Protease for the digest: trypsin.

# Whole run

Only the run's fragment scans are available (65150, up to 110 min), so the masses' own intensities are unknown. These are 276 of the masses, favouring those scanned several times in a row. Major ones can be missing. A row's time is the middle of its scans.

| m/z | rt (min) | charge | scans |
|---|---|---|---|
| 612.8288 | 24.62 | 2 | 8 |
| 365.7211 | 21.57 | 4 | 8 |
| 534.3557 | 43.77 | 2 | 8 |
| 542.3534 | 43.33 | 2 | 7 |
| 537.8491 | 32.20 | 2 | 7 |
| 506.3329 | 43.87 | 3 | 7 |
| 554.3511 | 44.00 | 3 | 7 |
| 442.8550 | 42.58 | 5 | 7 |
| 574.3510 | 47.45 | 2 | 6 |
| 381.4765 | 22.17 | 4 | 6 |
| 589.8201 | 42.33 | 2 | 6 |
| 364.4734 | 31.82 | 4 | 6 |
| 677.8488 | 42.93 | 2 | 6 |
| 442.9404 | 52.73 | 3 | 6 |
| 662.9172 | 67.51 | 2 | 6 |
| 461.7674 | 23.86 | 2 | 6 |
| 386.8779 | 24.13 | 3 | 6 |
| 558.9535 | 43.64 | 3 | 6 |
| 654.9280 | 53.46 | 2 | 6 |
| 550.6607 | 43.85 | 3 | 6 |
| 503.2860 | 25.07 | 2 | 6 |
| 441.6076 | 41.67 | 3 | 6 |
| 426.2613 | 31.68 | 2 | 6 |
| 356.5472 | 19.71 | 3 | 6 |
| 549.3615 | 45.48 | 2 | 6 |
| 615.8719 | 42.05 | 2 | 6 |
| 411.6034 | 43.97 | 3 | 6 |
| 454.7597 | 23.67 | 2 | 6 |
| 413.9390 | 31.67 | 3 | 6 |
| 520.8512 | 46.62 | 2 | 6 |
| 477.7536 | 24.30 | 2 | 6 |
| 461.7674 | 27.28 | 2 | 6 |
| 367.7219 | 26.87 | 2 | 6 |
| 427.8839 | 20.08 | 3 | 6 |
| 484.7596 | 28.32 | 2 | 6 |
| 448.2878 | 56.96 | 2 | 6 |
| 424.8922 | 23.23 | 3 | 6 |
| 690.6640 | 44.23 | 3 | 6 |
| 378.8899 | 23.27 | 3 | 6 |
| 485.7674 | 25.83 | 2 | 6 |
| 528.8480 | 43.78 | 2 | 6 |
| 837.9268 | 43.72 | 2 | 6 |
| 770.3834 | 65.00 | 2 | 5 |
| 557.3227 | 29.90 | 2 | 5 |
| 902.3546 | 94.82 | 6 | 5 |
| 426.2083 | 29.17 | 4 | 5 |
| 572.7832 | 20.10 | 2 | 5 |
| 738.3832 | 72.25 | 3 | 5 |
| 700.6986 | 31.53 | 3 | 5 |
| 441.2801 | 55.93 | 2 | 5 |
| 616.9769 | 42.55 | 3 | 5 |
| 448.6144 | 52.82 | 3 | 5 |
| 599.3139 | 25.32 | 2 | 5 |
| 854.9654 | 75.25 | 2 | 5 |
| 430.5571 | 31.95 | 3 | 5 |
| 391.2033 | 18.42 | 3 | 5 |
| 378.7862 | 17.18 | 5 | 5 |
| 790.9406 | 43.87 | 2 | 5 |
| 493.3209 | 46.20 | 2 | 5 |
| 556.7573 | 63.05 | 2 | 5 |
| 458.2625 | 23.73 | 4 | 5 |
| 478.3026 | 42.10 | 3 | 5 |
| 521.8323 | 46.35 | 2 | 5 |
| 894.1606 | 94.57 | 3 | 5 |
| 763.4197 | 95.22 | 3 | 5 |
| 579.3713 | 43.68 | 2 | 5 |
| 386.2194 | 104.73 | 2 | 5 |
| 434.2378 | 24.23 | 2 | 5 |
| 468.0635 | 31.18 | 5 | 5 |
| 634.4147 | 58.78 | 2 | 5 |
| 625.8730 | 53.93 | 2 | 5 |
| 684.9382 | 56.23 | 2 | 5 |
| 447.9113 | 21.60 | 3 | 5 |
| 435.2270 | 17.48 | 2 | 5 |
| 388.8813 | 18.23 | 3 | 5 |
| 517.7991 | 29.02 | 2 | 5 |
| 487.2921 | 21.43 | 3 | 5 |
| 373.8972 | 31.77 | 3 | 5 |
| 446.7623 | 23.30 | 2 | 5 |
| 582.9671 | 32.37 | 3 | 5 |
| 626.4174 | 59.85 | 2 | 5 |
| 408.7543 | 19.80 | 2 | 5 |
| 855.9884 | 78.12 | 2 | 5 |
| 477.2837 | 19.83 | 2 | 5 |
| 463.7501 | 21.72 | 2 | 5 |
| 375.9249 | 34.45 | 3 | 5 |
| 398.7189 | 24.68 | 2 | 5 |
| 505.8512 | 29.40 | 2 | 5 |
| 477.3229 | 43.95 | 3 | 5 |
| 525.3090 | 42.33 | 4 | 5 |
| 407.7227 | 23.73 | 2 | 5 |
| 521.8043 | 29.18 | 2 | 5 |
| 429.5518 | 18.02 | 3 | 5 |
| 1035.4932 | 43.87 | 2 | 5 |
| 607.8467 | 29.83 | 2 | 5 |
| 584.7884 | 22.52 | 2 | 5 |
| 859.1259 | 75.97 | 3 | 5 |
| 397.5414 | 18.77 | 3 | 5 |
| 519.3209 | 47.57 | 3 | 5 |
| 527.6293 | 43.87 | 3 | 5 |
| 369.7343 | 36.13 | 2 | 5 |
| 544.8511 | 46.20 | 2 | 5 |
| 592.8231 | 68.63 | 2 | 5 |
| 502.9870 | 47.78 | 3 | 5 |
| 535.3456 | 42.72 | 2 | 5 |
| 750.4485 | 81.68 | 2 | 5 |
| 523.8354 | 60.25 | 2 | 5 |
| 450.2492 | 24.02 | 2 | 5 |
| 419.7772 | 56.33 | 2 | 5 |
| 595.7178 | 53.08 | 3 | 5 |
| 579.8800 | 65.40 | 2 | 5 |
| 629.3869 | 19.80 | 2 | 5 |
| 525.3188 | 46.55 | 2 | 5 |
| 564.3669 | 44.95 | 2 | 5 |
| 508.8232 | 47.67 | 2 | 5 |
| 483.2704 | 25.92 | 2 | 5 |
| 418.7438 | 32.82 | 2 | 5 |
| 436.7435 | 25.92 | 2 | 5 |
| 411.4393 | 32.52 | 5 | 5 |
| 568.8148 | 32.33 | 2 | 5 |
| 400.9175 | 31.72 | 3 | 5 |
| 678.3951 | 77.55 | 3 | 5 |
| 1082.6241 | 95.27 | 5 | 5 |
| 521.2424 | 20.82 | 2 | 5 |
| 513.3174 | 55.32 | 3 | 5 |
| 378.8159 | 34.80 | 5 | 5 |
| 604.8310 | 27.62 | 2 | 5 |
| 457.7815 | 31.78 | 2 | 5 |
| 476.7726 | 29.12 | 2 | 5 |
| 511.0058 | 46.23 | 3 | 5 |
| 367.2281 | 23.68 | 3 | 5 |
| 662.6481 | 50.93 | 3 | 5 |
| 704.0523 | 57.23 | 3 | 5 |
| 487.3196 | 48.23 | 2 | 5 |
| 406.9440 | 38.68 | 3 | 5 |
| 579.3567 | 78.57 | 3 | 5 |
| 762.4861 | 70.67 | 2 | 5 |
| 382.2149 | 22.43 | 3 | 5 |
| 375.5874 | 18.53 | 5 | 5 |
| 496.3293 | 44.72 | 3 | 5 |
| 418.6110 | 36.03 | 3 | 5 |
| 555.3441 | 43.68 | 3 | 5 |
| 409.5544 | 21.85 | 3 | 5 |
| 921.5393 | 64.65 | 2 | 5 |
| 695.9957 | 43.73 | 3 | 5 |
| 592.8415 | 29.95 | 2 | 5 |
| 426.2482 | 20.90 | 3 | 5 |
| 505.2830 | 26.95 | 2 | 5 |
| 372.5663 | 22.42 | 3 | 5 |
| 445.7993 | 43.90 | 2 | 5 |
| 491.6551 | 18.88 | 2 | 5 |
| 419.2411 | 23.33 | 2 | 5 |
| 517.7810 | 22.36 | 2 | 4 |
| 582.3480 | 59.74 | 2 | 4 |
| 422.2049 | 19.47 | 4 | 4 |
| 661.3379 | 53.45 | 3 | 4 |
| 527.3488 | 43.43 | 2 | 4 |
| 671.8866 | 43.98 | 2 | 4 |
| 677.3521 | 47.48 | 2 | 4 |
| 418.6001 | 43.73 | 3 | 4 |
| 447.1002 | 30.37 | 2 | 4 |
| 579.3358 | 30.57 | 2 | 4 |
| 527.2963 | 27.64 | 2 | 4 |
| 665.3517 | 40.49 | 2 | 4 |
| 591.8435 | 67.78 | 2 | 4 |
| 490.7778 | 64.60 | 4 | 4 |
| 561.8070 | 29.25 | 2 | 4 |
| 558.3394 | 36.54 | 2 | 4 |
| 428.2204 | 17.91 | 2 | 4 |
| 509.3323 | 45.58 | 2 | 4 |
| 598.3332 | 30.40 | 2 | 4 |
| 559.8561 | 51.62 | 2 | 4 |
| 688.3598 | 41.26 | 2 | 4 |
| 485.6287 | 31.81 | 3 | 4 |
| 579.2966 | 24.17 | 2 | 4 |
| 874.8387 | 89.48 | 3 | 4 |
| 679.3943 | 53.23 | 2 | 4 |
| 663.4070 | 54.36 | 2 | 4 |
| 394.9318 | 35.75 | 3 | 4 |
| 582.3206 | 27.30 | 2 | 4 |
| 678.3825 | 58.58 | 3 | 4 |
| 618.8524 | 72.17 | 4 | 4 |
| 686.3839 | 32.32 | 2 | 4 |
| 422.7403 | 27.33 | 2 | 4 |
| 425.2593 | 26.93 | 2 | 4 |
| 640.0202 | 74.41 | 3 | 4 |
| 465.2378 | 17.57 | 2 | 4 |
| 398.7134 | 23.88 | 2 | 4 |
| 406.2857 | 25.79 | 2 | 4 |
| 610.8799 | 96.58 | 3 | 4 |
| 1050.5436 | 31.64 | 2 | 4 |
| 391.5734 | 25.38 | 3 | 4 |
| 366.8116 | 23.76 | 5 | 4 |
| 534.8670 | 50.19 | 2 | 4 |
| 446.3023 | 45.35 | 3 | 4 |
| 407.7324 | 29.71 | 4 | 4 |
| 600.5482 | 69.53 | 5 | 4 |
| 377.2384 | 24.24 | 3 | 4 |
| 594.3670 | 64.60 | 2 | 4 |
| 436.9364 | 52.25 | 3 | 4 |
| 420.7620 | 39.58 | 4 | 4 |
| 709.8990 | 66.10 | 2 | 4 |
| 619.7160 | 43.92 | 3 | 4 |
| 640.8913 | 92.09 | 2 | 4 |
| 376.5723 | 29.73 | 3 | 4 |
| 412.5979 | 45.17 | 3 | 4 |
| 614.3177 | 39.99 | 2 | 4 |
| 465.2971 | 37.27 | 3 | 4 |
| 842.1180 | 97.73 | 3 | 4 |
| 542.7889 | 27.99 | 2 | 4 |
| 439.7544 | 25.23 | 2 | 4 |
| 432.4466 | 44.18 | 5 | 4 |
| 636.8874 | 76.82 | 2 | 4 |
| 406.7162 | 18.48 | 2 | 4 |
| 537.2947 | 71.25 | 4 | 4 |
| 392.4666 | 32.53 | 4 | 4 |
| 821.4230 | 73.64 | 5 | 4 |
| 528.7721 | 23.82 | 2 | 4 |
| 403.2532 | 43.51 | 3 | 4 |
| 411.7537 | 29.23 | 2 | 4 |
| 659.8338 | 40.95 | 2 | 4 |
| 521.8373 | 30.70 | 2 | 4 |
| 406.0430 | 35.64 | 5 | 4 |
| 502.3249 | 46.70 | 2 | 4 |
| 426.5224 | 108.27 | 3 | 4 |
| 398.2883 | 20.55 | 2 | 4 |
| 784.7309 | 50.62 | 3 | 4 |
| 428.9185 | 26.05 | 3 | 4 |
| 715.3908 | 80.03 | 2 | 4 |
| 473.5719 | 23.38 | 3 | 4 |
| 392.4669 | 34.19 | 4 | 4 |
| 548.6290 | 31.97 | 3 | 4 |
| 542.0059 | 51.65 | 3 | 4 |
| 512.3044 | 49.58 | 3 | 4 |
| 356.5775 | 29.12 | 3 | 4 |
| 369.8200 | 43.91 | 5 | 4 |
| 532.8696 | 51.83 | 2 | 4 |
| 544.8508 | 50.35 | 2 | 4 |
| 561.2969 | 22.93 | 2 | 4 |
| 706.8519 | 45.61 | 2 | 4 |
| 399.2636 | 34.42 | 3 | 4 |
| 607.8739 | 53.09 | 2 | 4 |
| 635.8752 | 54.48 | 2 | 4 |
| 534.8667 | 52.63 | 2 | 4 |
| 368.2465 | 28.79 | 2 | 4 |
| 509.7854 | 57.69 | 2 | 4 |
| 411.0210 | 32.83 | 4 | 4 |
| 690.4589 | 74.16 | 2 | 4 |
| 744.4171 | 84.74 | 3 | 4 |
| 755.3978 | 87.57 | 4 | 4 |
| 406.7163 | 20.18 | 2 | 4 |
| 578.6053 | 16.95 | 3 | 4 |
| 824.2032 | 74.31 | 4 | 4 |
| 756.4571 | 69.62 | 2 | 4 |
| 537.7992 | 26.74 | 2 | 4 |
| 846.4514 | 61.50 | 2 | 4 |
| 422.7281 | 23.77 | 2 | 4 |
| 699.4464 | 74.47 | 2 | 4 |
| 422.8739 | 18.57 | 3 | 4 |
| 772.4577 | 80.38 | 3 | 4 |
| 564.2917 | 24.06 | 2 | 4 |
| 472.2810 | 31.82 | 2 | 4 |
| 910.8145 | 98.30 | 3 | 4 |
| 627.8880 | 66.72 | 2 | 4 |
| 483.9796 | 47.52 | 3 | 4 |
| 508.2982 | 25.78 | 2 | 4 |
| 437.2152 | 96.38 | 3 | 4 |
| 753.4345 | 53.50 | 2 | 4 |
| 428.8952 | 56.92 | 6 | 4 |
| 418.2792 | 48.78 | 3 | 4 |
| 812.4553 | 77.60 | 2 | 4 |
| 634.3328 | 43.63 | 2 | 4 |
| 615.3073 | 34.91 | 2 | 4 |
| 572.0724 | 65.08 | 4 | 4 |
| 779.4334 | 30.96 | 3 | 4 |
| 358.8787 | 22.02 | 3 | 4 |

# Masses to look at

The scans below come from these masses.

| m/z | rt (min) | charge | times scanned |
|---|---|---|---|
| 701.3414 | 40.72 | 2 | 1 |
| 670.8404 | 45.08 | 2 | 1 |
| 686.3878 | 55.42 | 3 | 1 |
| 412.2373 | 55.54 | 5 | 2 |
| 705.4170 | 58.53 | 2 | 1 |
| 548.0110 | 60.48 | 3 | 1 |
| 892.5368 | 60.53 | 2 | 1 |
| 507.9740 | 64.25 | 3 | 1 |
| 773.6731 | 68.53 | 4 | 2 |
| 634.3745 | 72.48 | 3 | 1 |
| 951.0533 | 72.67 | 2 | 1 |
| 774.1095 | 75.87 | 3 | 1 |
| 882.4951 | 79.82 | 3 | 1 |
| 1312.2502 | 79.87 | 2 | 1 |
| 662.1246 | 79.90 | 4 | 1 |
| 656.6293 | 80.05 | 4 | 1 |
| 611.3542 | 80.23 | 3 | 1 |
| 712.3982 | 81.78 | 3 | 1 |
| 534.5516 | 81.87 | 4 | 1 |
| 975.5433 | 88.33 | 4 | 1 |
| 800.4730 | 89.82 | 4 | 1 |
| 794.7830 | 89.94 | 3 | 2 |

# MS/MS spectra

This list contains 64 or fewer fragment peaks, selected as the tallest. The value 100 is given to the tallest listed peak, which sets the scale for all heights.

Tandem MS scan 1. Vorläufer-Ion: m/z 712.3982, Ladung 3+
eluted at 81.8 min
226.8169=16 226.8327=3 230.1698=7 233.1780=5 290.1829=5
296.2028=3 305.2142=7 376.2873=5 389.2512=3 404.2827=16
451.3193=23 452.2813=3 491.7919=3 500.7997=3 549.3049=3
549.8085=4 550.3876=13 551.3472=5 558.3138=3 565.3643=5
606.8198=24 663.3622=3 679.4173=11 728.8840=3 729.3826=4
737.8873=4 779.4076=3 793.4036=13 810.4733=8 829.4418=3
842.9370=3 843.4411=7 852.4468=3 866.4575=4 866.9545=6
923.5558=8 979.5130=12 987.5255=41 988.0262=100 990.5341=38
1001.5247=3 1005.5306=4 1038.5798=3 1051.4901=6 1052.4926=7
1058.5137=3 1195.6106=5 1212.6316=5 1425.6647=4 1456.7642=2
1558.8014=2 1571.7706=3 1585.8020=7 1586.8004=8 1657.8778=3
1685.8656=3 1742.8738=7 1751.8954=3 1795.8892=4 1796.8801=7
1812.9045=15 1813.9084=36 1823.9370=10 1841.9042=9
Peptide call: (tmtpro)-VFQFRDDIMEVK(tmtpro)
Confidence: firm, 99%
Peak identities: tag ion = 305.21; a1 = 376.29; b1 = 404.28; y1 = 451.32; b5++ = 491.79; b6++ = 549.30; b6++ isotope = 549.81; y2 = 550.39; b2 = 551.35; b7++ = 606.82; b8++ = 663.36; b9++ = 728.88; b9++ isotope = 729.38; b10++ = 793.40; y4 = 810.47; b11++ = 842.94; y11++ = 866.46; y11++ isotope = 866.95; y5 = 923.56; y6 = 1038.58; b7-NH3 = 1195.61; b7 = 1212.63; b9 = 1456.76; b10 = 1585.80; b10 isotope = 1586.80

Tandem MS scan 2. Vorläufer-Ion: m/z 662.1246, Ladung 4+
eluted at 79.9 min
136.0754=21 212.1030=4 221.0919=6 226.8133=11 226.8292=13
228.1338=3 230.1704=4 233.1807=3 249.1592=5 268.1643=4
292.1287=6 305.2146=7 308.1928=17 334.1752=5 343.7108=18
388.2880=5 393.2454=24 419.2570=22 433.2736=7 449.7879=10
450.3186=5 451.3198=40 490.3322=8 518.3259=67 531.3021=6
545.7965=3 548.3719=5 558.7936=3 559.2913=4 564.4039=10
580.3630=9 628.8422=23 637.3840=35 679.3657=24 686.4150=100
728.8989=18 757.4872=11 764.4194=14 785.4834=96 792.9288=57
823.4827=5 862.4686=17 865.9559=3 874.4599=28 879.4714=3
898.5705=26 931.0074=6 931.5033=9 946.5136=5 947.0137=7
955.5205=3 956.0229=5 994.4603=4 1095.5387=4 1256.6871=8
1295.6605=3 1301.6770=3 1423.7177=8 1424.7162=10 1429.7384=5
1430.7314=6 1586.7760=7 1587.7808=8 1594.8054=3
Peptide call: none found

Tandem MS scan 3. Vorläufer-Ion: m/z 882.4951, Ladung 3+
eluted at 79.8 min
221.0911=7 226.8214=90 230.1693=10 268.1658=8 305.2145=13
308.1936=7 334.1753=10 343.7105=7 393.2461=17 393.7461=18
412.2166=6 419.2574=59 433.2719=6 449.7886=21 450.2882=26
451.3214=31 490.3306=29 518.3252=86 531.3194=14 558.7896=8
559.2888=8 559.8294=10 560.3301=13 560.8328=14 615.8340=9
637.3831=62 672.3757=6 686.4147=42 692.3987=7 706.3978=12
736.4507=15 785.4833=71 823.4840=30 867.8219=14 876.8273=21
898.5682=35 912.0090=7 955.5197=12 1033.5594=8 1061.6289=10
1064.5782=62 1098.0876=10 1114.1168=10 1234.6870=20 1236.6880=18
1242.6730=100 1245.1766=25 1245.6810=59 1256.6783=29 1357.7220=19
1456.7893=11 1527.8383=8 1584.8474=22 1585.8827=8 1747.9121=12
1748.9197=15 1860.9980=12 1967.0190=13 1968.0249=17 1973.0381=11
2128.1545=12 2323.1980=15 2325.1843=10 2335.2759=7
Peptide call: unidentified

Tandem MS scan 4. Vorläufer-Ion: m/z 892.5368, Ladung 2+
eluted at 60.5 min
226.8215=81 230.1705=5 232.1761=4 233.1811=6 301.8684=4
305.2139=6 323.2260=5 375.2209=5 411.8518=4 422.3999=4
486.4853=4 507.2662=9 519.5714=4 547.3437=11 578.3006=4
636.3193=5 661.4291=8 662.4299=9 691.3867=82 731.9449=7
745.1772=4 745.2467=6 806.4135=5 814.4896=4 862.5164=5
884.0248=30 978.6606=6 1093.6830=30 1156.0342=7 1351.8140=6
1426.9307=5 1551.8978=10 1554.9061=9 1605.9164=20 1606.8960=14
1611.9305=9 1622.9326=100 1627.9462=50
Peptide call: (tmtpro)-QK(tmtpro)IDLAGQFR
Confidence: firm, 99%
Peak identities: tag ion = 305.21; y4 = 507.27; y5 = 578.30; y6 = 691.39; b8++ = 731.94; y7 = 806.41; prec-NH3++ = 884.02; b3 = 978.66; b4 = 1093.68

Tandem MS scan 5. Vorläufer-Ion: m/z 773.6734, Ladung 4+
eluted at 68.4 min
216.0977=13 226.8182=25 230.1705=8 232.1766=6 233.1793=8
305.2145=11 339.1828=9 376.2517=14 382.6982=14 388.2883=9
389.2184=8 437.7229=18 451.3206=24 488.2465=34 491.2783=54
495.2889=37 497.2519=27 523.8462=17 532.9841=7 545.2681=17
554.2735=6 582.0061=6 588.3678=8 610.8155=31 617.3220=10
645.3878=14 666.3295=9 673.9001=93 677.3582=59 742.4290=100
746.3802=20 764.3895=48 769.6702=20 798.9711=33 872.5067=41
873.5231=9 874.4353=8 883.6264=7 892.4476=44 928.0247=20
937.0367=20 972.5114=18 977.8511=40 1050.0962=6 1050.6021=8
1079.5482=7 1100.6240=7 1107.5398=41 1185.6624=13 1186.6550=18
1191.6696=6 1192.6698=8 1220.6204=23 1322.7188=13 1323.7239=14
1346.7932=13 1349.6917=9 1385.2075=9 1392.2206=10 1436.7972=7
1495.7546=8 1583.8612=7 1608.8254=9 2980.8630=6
Peptide call: (tmtpro)-ADWSQTNIQFLHGNEYK(tmtpro)K(tmtpro)
Confidence: firm, 99%
Peak identities: SQ internal = 216.10; tag ion = 305.21; b1 = 376.25; IQF internal = 389.22; y1 = 451.32; b2 = 491.28; y7+++ = 495.29; y3++ = 523.85; y8+++ = 532.98; y9+++ = 582.01; y4++ = 588.37; y5++ = 645.39; y6++ = 673.90; b3 = 677.36; y7++ = 742.43; b4-H2O = 746.38; b4 = 764.39; y8++ = 798.97; y9++ = 872.51; b5-H2O = 874.44; y2 = 883.63; b5 = 892.45; y10-NH3++ = 928.02; y12++ = 1050.10; y12++ isotope = 1050.60; a7 = 1079.55; y13++ = 1100.62; b7 = 1107.54; b8 = 1220.62; y6 = 1346.79; b10 = 1495.75; b11 = 1608.83

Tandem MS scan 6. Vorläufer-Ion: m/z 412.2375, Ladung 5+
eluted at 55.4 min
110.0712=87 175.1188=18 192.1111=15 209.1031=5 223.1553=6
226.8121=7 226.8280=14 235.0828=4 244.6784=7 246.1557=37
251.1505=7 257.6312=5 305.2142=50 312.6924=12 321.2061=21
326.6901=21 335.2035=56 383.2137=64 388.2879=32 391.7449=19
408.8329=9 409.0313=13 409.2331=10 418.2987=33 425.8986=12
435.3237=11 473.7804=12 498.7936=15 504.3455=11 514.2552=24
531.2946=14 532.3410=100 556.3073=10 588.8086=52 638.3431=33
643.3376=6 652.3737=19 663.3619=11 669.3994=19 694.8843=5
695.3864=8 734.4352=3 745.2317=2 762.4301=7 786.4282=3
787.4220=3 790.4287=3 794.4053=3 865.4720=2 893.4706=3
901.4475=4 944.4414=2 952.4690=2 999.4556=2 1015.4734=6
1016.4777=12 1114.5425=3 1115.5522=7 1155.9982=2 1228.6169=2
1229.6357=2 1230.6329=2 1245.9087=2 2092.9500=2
Peptide call: (tmtpro)-LNHLVDDK(tmtpro)MHAR
Confidence: firm, 99%
Peak identities: imm(H) = 110.07; y1 = 175.12; y3++ = 192.11; HA internal = 209.10; HL-CO internal = 223.16; y2 = 246.16; HL internal = 251.15; y4++ = 257.63; tag ion = 305.21; b3-NH3++ = 326.69; b3++ = 335.20; y3 = 383.21; b4++ = 391.74; prec-NH3^5 = 408.83; prec-NH3^5 isotope = 409.03; prec-NH3^5 2nd isotope = 409.23; b1 = 418.30; y8+++ = 425.90; y5++ = 473.78; b6++ = 498.79; a2 = 504.35; y4 = 514.26; y6++ = 531.29; b2 = 532.34; b7++ = 556.31; y7++ = 588.81; y8++ = 638.34; b3-NH3 = 652.37; DDK(tmtpro) internal = 663.36; b3 = 669.40; y9++ = 694.88; y9++ isotope = 695.39; VDDK(tmtpro) internal = 762.43; DDK(tmtpro)M internal = 794.41

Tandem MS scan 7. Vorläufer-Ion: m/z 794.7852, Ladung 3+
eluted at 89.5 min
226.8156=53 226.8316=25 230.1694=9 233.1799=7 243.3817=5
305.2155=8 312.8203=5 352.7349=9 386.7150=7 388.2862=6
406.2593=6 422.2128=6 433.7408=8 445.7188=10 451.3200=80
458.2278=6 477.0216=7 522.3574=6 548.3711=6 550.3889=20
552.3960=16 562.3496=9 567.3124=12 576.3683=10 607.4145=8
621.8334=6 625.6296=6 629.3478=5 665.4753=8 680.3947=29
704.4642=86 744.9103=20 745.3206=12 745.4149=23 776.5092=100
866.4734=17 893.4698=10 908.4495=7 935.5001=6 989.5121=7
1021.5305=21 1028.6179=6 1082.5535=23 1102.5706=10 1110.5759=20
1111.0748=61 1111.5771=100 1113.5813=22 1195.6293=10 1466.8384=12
Peptide call: (tmtpro)-DFLWSELQQNIPGVK(tmtpro)
Confidence: firm, 99%
Peak identities: tag ion = 305.22; y4++ = 352.73; y1 = 451.32; SELQ internal = 458.23; y2 = 550.39; b2 = 567.31; y3 = 607.41; b3 = 680.39; y4 = 704.46; b4 = 866.47; b5-H2O = 935.50; b6 = 1082.55; b7 = 1195.63

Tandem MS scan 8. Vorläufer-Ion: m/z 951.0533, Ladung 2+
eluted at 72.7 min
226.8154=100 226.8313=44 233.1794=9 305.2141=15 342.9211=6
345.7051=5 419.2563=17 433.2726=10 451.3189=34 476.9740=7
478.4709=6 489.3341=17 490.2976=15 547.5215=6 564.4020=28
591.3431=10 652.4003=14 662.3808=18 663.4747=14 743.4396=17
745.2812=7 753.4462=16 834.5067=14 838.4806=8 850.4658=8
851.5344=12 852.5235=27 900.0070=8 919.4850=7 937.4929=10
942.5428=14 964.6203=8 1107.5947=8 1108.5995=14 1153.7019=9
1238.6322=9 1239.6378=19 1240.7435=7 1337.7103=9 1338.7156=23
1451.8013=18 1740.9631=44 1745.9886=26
Peptide call: (tmtpro)-NATASTSLGMVLK(tmtpro)
Confidence: firm, 99%
Peak identities: tag ion = 305.21; b1 = 419.26; y1 = 451.32; b2 = 490.30; y2 = 564.40; b3 = 591.34; b4 = 662.38; y3 = 663.47; y5-NH3 = 834.51; b6 = 850.47; y5 = 851.53; b7-H2O = 919.49; b7 = 937.49; prec-NH3++ = 942.54; y6 = 964.62; b9 = 1107.59; b10 = 1238.63; b11 = 1337.71

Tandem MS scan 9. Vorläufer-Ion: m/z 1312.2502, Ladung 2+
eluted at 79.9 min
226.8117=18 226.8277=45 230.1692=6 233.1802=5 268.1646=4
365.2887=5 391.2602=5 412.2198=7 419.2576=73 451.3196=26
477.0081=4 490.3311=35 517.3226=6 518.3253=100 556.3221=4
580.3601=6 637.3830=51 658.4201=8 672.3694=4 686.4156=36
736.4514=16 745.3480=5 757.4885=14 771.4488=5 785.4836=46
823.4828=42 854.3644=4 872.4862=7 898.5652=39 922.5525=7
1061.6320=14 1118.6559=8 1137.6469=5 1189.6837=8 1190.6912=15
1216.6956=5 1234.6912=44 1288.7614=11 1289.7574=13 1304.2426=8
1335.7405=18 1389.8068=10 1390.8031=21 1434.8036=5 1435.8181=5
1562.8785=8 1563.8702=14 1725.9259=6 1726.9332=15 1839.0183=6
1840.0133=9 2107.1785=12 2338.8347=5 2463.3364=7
Peptide call: (tmtpro)-NVPAVIYGAVTPTNVSVGEK(tmtpro)
Confidence: firm, 99%
Peak identities: VPA internal = 268.16; a1 = 391.26; PTNV internal = 412.22; b1 = 419.26; y1 = 451.32; a2 = 490.33; b2 = 518.33; y2 = 580.36; y3 = 637.38; a4 = 658.42; b4 = 686.42; y4 = 736.45; a5 = 757.49; b5 = 785.48; y5 = 823.48; b6 = 898.57; y6 = 922.55; b7 = 1061.63; b8 = 1118.66; y8 = 1137.65; b9 = 1189.68; y9-H2O = 1216.70; y9 = 1234.69; b10 = 1288.76; b10 isotope = 1289.76; y10 = 1335.74; b11 = 1389.81; y11 = 1434.80; y11 isotope = 1435.82; y13 = 1562.88; y13 isotope = 1563.87; y14 = 1725.93; y15 = 1839.02; y15 isotope = 1840.01

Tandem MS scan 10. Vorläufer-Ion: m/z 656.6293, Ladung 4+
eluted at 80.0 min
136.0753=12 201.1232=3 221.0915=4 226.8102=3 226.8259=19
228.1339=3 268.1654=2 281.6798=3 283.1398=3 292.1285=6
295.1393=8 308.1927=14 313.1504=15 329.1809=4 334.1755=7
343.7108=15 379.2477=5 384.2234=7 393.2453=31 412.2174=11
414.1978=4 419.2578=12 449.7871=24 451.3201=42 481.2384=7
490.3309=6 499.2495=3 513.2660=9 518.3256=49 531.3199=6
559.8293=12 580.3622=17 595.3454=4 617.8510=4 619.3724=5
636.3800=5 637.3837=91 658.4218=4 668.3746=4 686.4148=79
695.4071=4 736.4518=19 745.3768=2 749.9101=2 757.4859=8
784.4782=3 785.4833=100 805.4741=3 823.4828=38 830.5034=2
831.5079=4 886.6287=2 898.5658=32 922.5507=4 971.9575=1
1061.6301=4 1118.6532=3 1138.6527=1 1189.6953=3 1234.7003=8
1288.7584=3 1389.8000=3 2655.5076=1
The same neutral mass as scan 9, in a different charge state and at about the same time. Shared peaks include scan 9's b11, y1, y2, y3, y4, y5, y6 and y9.
Peptide call: (tmtpro)-NVPAVIYGAVTPTNVSVGEK(tmtpro)
Confidence: firm, 99%
Peak identities: imm(Y) = 136.08; VT internal = 201.12; YG internal = 221.09; GAV internal = 228.13; VPA internal = 268.17; y2-H2O++ = 281.68; YGA internal = 292.13; PTN-H2O internal = 295.14; PTN internal = 313.15; GAVT internal = 329.18; IYG internal = 334.18; PTNV internal = 412.22; TPTN internal = 414.20; b1 = 419.26; y1 = 451.32; a2 = 490.33; PTNVS internal = 499.25; b2 = 518.33; y2 = 580.36; y9++ = 617.85; y3-H2O = 619.37; y3 = 637.38; a4 = 658.42; y10++ = 668.37; b4 = 686.41; y4 = 736.45; a5 = 757.49; b5 = 785.48; y5-H2O = 805.47; y5 = 823.48; b6 = 898.57; y6 = 922.55; b7 = 1061.63; b8 = 1118.65; b9 = 1189.70; y9 = 1234.70; b10 = 1288.76; b11 = 1389.80

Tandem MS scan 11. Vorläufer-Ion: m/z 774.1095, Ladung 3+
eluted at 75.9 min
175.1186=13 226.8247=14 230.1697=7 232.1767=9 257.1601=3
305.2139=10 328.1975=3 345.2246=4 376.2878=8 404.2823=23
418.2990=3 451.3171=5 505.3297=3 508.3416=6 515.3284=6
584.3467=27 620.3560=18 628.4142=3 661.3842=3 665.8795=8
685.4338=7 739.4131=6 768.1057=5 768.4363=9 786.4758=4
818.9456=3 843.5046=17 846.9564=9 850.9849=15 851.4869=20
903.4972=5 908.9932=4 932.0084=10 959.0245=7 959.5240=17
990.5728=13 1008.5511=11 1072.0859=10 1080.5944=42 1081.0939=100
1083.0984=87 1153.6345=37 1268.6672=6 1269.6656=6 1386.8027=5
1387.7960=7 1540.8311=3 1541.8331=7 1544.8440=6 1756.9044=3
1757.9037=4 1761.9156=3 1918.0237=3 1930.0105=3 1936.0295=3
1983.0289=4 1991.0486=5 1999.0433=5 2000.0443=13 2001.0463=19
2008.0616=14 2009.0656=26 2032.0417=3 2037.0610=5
Peptide call: (tmtpro)-VTDK(tmtpro)DYFGTGLGIAVR
Confidence: firm, 99%
Peak identities: y1 = 175.12; y2-NH3 = 257.16; tag ion = 305.21; y3-NH3 = 328.20; y3 = 345.22; a1 = 376.29; b1 = 404.28; b2 = 505.33; y5 = 515.33; b5++ = 584.35; b3 = 620.36; y6 = 628.41; b6++ = 665.88; y7 = 685.43; b7++ = 739.41; prec-H2O+++ = 768.11; prec-NH3+++ = 768.44; y8 = 786.48; y9 = 843.50; b10++ = 846.96; y13++ = 850.98; y13++ isotope = 851.49; b11++ = 903.50; b12++ = 932.01; y15++ = 959.02; y10 = 990.57; y11 = 1153.63; y12 = 1268.67; y12 isotope = 1269.67

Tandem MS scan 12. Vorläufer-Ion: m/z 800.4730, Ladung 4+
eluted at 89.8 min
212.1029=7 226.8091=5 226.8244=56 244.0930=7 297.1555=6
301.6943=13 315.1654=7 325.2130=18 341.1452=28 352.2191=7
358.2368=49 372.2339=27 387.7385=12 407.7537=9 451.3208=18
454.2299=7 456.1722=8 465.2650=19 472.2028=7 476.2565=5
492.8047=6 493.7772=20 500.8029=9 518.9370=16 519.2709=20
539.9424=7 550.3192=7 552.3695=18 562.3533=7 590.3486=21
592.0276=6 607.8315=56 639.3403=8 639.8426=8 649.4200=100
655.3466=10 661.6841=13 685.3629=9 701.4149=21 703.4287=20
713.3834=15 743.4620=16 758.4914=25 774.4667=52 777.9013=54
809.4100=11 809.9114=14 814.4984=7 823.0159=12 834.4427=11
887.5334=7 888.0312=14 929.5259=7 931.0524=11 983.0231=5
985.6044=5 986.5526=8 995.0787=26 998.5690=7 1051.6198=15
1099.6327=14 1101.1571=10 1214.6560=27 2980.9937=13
Peptide call: (tmtpro)-GVEIAPLVK(tmtpro)EESQLVFAMPTK(tmtpro)
Confidence: firm, 99%
Peak identities: y3++ = 325.21; y1 = 451.32; y2 = 552.37; a3 = 562.35; b3 = 590.35; y3 = 649.42; b4 = 703.43; b9++ = 758.49; b5 = 774.47; b10-NH3++ = 814.50; b10++ = 823.02; b11++ = 887.53; b11++ isotope = 888.03; b12++ = 931.05; b13++ = 995.08; y6 = 998.57; b14++ = 1051.62; y14-NH3++ = 1099.63; b15++ = 1101.16

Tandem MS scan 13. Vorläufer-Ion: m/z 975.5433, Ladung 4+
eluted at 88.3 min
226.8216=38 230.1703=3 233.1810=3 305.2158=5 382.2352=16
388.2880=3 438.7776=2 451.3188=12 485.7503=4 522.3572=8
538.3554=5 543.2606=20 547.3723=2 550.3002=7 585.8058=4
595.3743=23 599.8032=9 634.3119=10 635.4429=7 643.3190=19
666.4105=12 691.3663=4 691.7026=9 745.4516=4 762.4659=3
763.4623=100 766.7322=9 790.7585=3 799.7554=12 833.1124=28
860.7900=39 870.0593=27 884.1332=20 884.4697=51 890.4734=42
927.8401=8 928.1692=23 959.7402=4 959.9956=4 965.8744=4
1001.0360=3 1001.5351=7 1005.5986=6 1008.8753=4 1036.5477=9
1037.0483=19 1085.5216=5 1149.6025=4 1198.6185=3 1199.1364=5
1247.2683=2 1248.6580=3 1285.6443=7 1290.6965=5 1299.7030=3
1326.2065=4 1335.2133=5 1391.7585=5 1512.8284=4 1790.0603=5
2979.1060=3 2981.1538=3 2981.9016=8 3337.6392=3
Peptide call: (tmtpro)-MNPWHDLSPGEK(tmtpro)APEVVTALIEIPAGSK(tmtpro)
Confidence: firm, 99%
Peak identities: tag ion = 305.22; y5++ = 382.24; y6++ = 438.78; y1 = 451.32; b5++ = 485.75; y2 = 538.36; b6++ = 543.26; b2 = 550.30; y3 = 595.37; b7++ = 599.80; b8-H2O++ = 634.31; b8++ = 643.32; y4 = 666.41; b13+++ = 691.37; y5-H2O = 745.45; y5 = 763.46; b15+++ = 766.73; b16+++ = 799.76; b20+++ = 927.84; b20+++ isotope = 928.17; b12++ = 1001.04; b12++ isotope = 1001.54; y7 = 1005.60; b13++ = 1036.55; b13++ isotope = 1037.05; b6 = 1085.52; b15++ = 1149.60; b7 = 1198.62; b16++ = 1199.14; b17++ = 1248.66; b8 = 1285.64; b18-NH3++ = 1290.70; b19-NH3++ = 1326.21

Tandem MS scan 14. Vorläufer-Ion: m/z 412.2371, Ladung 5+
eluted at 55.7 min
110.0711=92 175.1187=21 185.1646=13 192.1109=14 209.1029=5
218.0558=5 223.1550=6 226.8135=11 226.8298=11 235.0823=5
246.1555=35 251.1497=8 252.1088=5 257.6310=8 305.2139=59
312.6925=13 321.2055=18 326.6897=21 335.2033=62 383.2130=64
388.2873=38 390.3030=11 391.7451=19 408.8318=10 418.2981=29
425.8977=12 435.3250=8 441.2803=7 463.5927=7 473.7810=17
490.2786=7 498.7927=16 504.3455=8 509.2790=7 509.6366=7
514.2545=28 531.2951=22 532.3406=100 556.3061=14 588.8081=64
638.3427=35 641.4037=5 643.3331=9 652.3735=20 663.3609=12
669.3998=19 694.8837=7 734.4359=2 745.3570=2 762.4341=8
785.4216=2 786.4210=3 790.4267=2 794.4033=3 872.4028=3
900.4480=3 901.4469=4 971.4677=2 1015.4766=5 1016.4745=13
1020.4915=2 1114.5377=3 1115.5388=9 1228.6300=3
The same precursor as scan 6 and at about the same time. Recurring here: scan 6's y4, y4++, y5++, y6++, y7++, y8++, y8+++ and y9++.
Peptide call: (tmtpro)-LNHLVDDK(tmtpro)MHAR
Confidence: firm, 99%
Peak identities: imm(H) = 110.07; y1 = 175.12; y3++ = 192.11; HA internal = 209.10; HL-CO internal = 223.16; y2 = 246.16; HL internal = 251.15; NH internal = 252.11; y4++ = 257.63; tag ion = 305.21; b3-NH3++ = 326.69; b3++ = 335.20; y3 = 383.21; a1 = 390.30; b4++ = 391.75; prec-NH3^5 = 408.83; b1 = 418.30; y8+++ = 425.90; b5++ = 441.28; y9+++ = 463.59; y5++ = 473.78; b6-NH3++ = 490.28; b6++ = 498.79; a2 = 504.35; y10+++ = 509.28; y4 = 514.25; y6++ = 531.30; b2 = 532.34; b7++ = 556.31; y7++ = 588.81; y8++ = 638.34; a3 = 641.40; b3-NH3 = 652.37; DDK(tmtpro) internal = 663.36; b3 = 669.40; y9++ = 694.88; VDDK(tmtpro) internal = 762.43; DDK(tmtpro)M internal = 794.40

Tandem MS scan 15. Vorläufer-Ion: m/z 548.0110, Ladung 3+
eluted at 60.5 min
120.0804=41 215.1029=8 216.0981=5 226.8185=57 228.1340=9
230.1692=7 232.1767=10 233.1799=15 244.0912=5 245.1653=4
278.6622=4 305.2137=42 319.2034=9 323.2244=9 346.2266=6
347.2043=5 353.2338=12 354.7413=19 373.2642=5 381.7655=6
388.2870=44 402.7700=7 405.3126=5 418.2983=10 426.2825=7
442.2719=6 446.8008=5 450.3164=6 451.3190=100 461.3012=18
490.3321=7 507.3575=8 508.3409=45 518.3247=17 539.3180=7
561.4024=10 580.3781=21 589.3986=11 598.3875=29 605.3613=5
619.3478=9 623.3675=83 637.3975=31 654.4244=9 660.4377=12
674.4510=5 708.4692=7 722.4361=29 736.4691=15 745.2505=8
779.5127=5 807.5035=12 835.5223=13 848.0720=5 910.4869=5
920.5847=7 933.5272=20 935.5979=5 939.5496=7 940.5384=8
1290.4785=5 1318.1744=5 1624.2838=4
Peptide call: FK(tmtpro)GVALVDGK(tmtpro)
Confidence: firm, 99%
Peak identities: imm(F) = 120.08; VD internal = 215.10; GVA internal = 228.13; tag ion = 305.21; b3++ = 319.20; y1 = 451.32; y2-H2O = 490.33; y2 = 508.34; b2 = 580.38; K(tmtpro)GV internal = 589.40; y3-H2O = 605.36; y3 = 623.37; b3 = 637.40; K(tmtpro)GVA internal = 660.44; a4 = 708.47; y4 = 722.44; b4 = 736.47; a5 = 779.51; b5 = 807.50; y5 = 835.52; b6 = 920.58

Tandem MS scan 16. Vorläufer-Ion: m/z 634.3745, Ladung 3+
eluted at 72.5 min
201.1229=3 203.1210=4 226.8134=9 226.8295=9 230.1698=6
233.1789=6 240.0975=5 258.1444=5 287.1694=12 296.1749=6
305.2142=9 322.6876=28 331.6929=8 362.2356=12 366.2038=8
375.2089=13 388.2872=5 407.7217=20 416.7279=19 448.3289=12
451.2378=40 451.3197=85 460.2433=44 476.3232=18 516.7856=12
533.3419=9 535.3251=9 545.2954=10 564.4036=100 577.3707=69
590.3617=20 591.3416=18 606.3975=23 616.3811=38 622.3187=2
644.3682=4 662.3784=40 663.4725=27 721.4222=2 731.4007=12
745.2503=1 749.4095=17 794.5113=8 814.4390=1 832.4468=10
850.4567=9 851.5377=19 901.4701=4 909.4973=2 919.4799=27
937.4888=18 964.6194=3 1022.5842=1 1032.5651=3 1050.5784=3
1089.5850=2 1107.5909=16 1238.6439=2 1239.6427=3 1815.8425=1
Same neutral mass as scan 8, at another charge and at about the same time. The peaks in common include scan 8's b7, b9, b10, y1, y2, y3, y5 and y6.
Peptide call: (tmtpro)-NATASTSLGMVLK(tmtpro)
Confidence: firm, 99%
Peak identities: SL internal = 201.12; SLG internal = 258.14; tag ion = 305.21; y1 = 451.32; y2 = 564.40; b3 = 591.34; b4-H2O = 644.37; b4 = 662.38; y3 = 663.47; b5-H2O = 731.40; b5 = 749.41; y4 = 794.51; b6-H2O = 832.45; b6 = 850.46; y5 = 851.54; a7 = 909.50; b7-H2O = 919.48; b7 = 937.49; y6 = 964.62; a8 = 1022.58; b8-H2O = 1032.57; b8 = 1050.58; b9-H2O = 1089.59; b9 = 1107.59; b10 = 1238.64; b10 isotope = 1239.64

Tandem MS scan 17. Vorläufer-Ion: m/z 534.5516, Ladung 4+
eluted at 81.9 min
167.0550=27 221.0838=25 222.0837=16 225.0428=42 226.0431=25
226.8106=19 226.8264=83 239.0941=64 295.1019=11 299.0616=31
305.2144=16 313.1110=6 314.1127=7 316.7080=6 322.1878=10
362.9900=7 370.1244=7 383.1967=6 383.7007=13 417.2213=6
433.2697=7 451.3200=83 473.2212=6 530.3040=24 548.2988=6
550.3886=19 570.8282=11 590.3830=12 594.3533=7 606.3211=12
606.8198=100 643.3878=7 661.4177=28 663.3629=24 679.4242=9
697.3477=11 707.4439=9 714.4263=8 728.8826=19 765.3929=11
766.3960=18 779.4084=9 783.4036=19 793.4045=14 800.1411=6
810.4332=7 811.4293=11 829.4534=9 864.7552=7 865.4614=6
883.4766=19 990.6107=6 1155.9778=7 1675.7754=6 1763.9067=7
Same neutral mass as scan 1, at another charge and at about the same time. Shared peaks include scan 1's b7++, b8++, b9++, b10++, y1 and y2.
Peptide call: (tmtpro)-VFQFRDDIMEVK(tmtpro)
Confidence: good, 90%
Peak identities: tag ion = 305.21; y1 = 451.32; y2 = 550.39; b7++ = 606.82; y3-H2O = 661.42; b8++ = 663.36; y3 = 679.42; b9++ = 728.88; b10++ = 793.40
Probable second peptide in the scan: (tmtpro)-TALAIDAIINQR/3 at m/z 534.99, with y3 = 417.22; y4 = 530.30; b3 = 590.38; y5 = 643.39; y6 = 714.43; y7 = 829.45

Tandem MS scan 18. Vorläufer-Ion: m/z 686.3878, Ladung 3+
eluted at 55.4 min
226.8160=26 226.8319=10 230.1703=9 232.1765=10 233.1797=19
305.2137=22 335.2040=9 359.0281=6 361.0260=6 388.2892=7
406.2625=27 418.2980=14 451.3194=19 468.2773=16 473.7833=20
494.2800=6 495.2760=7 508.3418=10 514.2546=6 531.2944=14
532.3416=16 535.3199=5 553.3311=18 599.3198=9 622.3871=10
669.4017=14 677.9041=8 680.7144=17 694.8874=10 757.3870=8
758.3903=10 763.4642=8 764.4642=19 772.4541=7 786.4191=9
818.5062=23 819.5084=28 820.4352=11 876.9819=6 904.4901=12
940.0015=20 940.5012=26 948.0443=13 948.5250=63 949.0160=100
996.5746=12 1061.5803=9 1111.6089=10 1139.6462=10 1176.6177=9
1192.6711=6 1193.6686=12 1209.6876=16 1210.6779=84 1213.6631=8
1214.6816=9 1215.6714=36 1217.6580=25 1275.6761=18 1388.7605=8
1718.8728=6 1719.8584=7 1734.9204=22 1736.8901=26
The same neutral mass as scan 14, in a different charge state and at about the same time. Shared peaks include that scan's b1, b2, b3, b3++, y4, y5++, y6++ and y9++.
Peptide call: (tmtpro)-LNHLVDDK(tmtpro)MHAR
Confidence: firm, 99%
Peak identities: tag ion = 305.21; b3++ = 335.20; b1 = 418.30; y5++ = 473.78; y4 = 514.25; y6++ = 531.29; b2 = 532.34; b3 = 669.40; prec-NH3+++ = 680.71; y9++ = 694.89; b4-H2O = 764.46; b8++ = 772.45; y11++ = 820.44; b6 = 996.57; y6 = 1061.58; b7 = 1111.61; y7 = 1176.62; y8 = 1275.68; y9 = 1388.76

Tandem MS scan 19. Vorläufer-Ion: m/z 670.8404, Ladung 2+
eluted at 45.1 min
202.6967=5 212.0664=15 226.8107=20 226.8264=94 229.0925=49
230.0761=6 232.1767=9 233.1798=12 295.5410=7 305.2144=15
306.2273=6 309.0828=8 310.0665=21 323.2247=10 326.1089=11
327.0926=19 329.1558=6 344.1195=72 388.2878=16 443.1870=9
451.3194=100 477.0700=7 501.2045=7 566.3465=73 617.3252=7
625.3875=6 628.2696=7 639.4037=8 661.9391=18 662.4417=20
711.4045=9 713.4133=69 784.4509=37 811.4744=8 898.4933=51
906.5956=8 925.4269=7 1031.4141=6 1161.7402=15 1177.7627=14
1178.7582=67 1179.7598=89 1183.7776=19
Peptide call: NNDVNAFDK(tmtpro)
Confidence: firm, 99%
Peak identities: b2-NH3 = 212.07; b2 = 229.09; ND internal = 230.08; tag ion = 305.21; b3-H2O = 326.11; b3-NH3 = 327.09; b3 = 344.12; b4 = 443.19; y1 = 451.32; y2 = 566.35; b6 = 628.27; y3 = 713.41; y4 = 784.45; y5 = 898.49

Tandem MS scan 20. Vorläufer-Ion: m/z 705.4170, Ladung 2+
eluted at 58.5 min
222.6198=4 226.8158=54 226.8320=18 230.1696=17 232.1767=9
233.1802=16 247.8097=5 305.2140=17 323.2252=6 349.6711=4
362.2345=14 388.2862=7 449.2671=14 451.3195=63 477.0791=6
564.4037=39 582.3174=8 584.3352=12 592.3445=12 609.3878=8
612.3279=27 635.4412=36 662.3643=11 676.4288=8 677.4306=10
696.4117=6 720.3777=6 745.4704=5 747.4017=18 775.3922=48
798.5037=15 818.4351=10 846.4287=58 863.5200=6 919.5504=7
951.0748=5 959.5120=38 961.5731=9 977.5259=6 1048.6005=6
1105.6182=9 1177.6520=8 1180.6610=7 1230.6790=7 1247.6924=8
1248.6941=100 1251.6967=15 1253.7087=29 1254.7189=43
Peptide call: (tmtpro)-GSYYALK(tmtpro)
Confidence: firm, 99%
Peak identities: tag ion = 305.21; b1 = 362.23; b2 = 449.27; y1 = 451.32; y2 = 564.40; a3 = 584.34; b3 = 612.33; y3 = 635.44; prec-H2O++ = 696.41; a4 = 747.40; b4 = 775.39; y4 = 798.50; a5 = 818.44; b5 = 846.43; b6 = 959.51; y5 = 961.57; y6 = 1048.60

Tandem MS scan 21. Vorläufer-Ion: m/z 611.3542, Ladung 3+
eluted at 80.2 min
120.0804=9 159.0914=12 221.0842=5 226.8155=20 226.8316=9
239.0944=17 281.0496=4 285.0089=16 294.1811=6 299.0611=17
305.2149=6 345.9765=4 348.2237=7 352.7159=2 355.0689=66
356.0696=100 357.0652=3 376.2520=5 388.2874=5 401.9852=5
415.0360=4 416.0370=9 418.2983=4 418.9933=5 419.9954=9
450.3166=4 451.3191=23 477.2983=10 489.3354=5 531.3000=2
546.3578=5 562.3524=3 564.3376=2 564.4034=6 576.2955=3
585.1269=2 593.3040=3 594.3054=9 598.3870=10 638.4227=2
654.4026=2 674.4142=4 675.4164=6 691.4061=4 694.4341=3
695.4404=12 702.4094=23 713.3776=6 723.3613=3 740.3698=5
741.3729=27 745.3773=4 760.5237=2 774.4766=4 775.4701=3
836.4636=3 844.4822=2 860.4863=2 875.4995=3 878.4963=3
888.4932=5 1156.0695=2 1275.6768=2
Peptide call: no peptide assigned

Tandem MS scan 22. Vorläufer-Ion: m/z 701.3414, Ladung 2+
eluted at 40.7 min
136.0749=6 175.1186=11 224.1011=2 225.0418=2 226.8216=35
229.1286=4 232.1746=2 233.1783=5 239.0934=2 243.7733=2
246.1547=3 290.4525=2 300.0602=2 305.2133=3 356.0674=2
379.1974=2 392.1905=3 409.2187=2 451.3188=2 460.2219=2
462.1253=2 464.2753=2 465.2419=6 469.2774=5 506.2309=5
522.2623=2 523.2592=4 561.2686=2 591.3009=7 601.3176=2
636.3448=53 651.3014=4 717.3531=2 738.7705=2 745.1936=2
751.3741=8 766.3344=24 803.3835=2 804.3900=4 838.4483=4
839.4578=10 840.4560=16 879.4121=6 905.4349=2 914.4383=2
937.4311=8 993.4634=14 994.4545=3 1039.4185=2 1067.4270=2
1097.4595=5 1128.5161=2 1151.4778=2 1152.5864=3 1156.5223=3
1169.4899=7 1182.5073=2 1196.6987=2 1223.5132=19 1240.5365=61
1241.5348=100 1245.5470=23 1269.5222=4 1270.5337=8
Peptide call: (tmtpro)-C(cam)GEDLNYAR
Confidence: firm, 99%
Peak identities: imm(Y) = 136.07; y1 = 175.12; y2-NH3 = 229.13; y2 = 246.15; tag ion = 305.21; y3-NH3 = 392.19; y3 = 409.22; y8-H2O++ = 460.22; b1 = 465.24; y4-NH3 = 506.23; b2 = 522.26; y4 = 523.26; y5 = 636.34; b3 = 651.30; y6 = 751.37; b4 = 766.33; b5 = 879.41; y8 = 937.43; b6 = 993.46; b7 = 1156.52

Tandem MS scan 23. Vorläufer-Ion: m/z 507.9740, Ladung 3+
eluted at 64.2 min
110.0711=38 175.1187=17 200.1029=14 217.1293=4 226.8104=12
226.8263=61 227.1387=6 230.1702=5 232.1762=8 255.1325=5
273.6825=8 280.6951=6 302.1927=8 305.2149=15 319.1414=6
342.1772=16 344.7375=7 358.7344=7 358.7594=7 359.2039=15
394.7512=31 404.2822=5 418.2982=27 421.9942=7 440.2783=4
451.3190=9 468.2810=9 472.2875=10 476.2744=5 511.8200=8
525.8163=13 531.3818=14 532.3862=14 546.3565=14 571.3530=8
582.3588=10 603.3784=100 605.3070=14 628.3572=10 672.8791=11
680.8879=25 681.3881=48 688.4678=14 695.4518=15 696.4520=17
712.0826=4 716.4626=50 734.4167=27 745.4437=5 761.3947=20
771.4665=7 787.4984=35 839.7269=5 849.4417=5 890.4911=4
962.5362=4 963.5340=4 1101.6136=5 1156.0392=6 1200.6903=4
Peptide call: (tmtpro)-VRLDYVIPSR
Confidence: firm, 99%
Peak identities: y1 = 175.12; b2++ = 280.70; tag ion = 305.21; y3-NH3 = 342.18; y3 = 359.20; b4++ = 394.75; b1 = 404.28; y4 = 472.29; b6++ = 525.82; a2 = 532.39; y5 = 571.35; b7++ = 582.36; y6 = 734.42; b4-NH3 = 771.47; y7 = 849.44; y8 = 962.54; y8 isotope = 963.53; y9-NH3 = 1101.61

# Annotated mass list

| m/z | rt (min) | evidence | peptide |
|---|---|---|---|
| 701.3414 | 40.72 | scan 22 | (tmtpro)-C(cam)GEDLNYAR |
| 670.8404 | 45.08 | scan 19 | NNDVNAFDK(tmtpro) |
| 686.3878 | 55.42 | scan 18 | (tmtpro)-LNHLVDDK(tmtpro)MHAR |
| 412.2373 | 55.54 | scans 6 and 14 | (tmtpro)-LNHLVDDK(tmtpro)MHAR |
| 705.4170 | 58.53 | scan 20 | (tmtpro)-GSYYALK(tmtpro) |
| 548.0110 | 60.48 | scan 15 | FK(tmtpro)GVALVDGK(tmtpro) |
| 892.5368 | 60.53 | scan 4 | (tmtpro)-QK(tmtpro)IDLAGQFR |
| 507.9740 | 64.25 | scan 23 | (tmtpro)-VRLDYVIPSR |
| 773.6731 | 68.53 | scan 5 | (tmtpro)-ADWSQTNIQFLHGNEYK(tmtpro)K(tmtpro) |
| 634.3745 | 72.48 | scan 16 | (tmtpro)-NATASTSLGMVLK(tmtpro) |
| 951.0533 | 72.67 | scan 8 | (tmtpro)-NATASTSLGMVLK(tmtpro) |
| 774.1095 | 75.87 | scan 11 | (tmtpro)-VTDK(tmtpro)DYFGTGLGIAVR |
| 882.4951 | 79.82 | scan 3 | unassigned |
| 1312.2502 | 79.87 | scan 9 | (tmtpro)-NVPAVIYGAVTPTNVSVGEK(tmtpro) |
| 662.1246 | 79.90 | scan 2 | unassigned |
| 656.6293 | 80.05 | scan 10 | (tmtpro)-NVPAVIYGAVTPTNVSVGEK(tmtpro) |
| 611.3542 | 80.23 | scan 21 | unassigned |
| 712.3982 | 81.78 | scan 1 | (tmtpro)-VFQFRDDIMEVK(tmtpro) |
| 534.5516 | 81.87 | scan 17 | (tmtpro)-VFQFRDDIMEVK(tmtpro) |
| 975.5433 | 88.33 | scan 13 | (tmtpro)-MNPWHDLSPGEK(tmtpro)APEVVTALIEIPAGSK(tmtpro) |
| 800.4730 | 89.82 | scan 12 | (tmtpro)-GVEIAPLVK(tmtpro)EESQLVFAMPTK(tmtpro) |
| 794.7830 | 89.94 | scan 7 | (tmtpro)-DFLWSELQQNIPGVK(tmtpro) |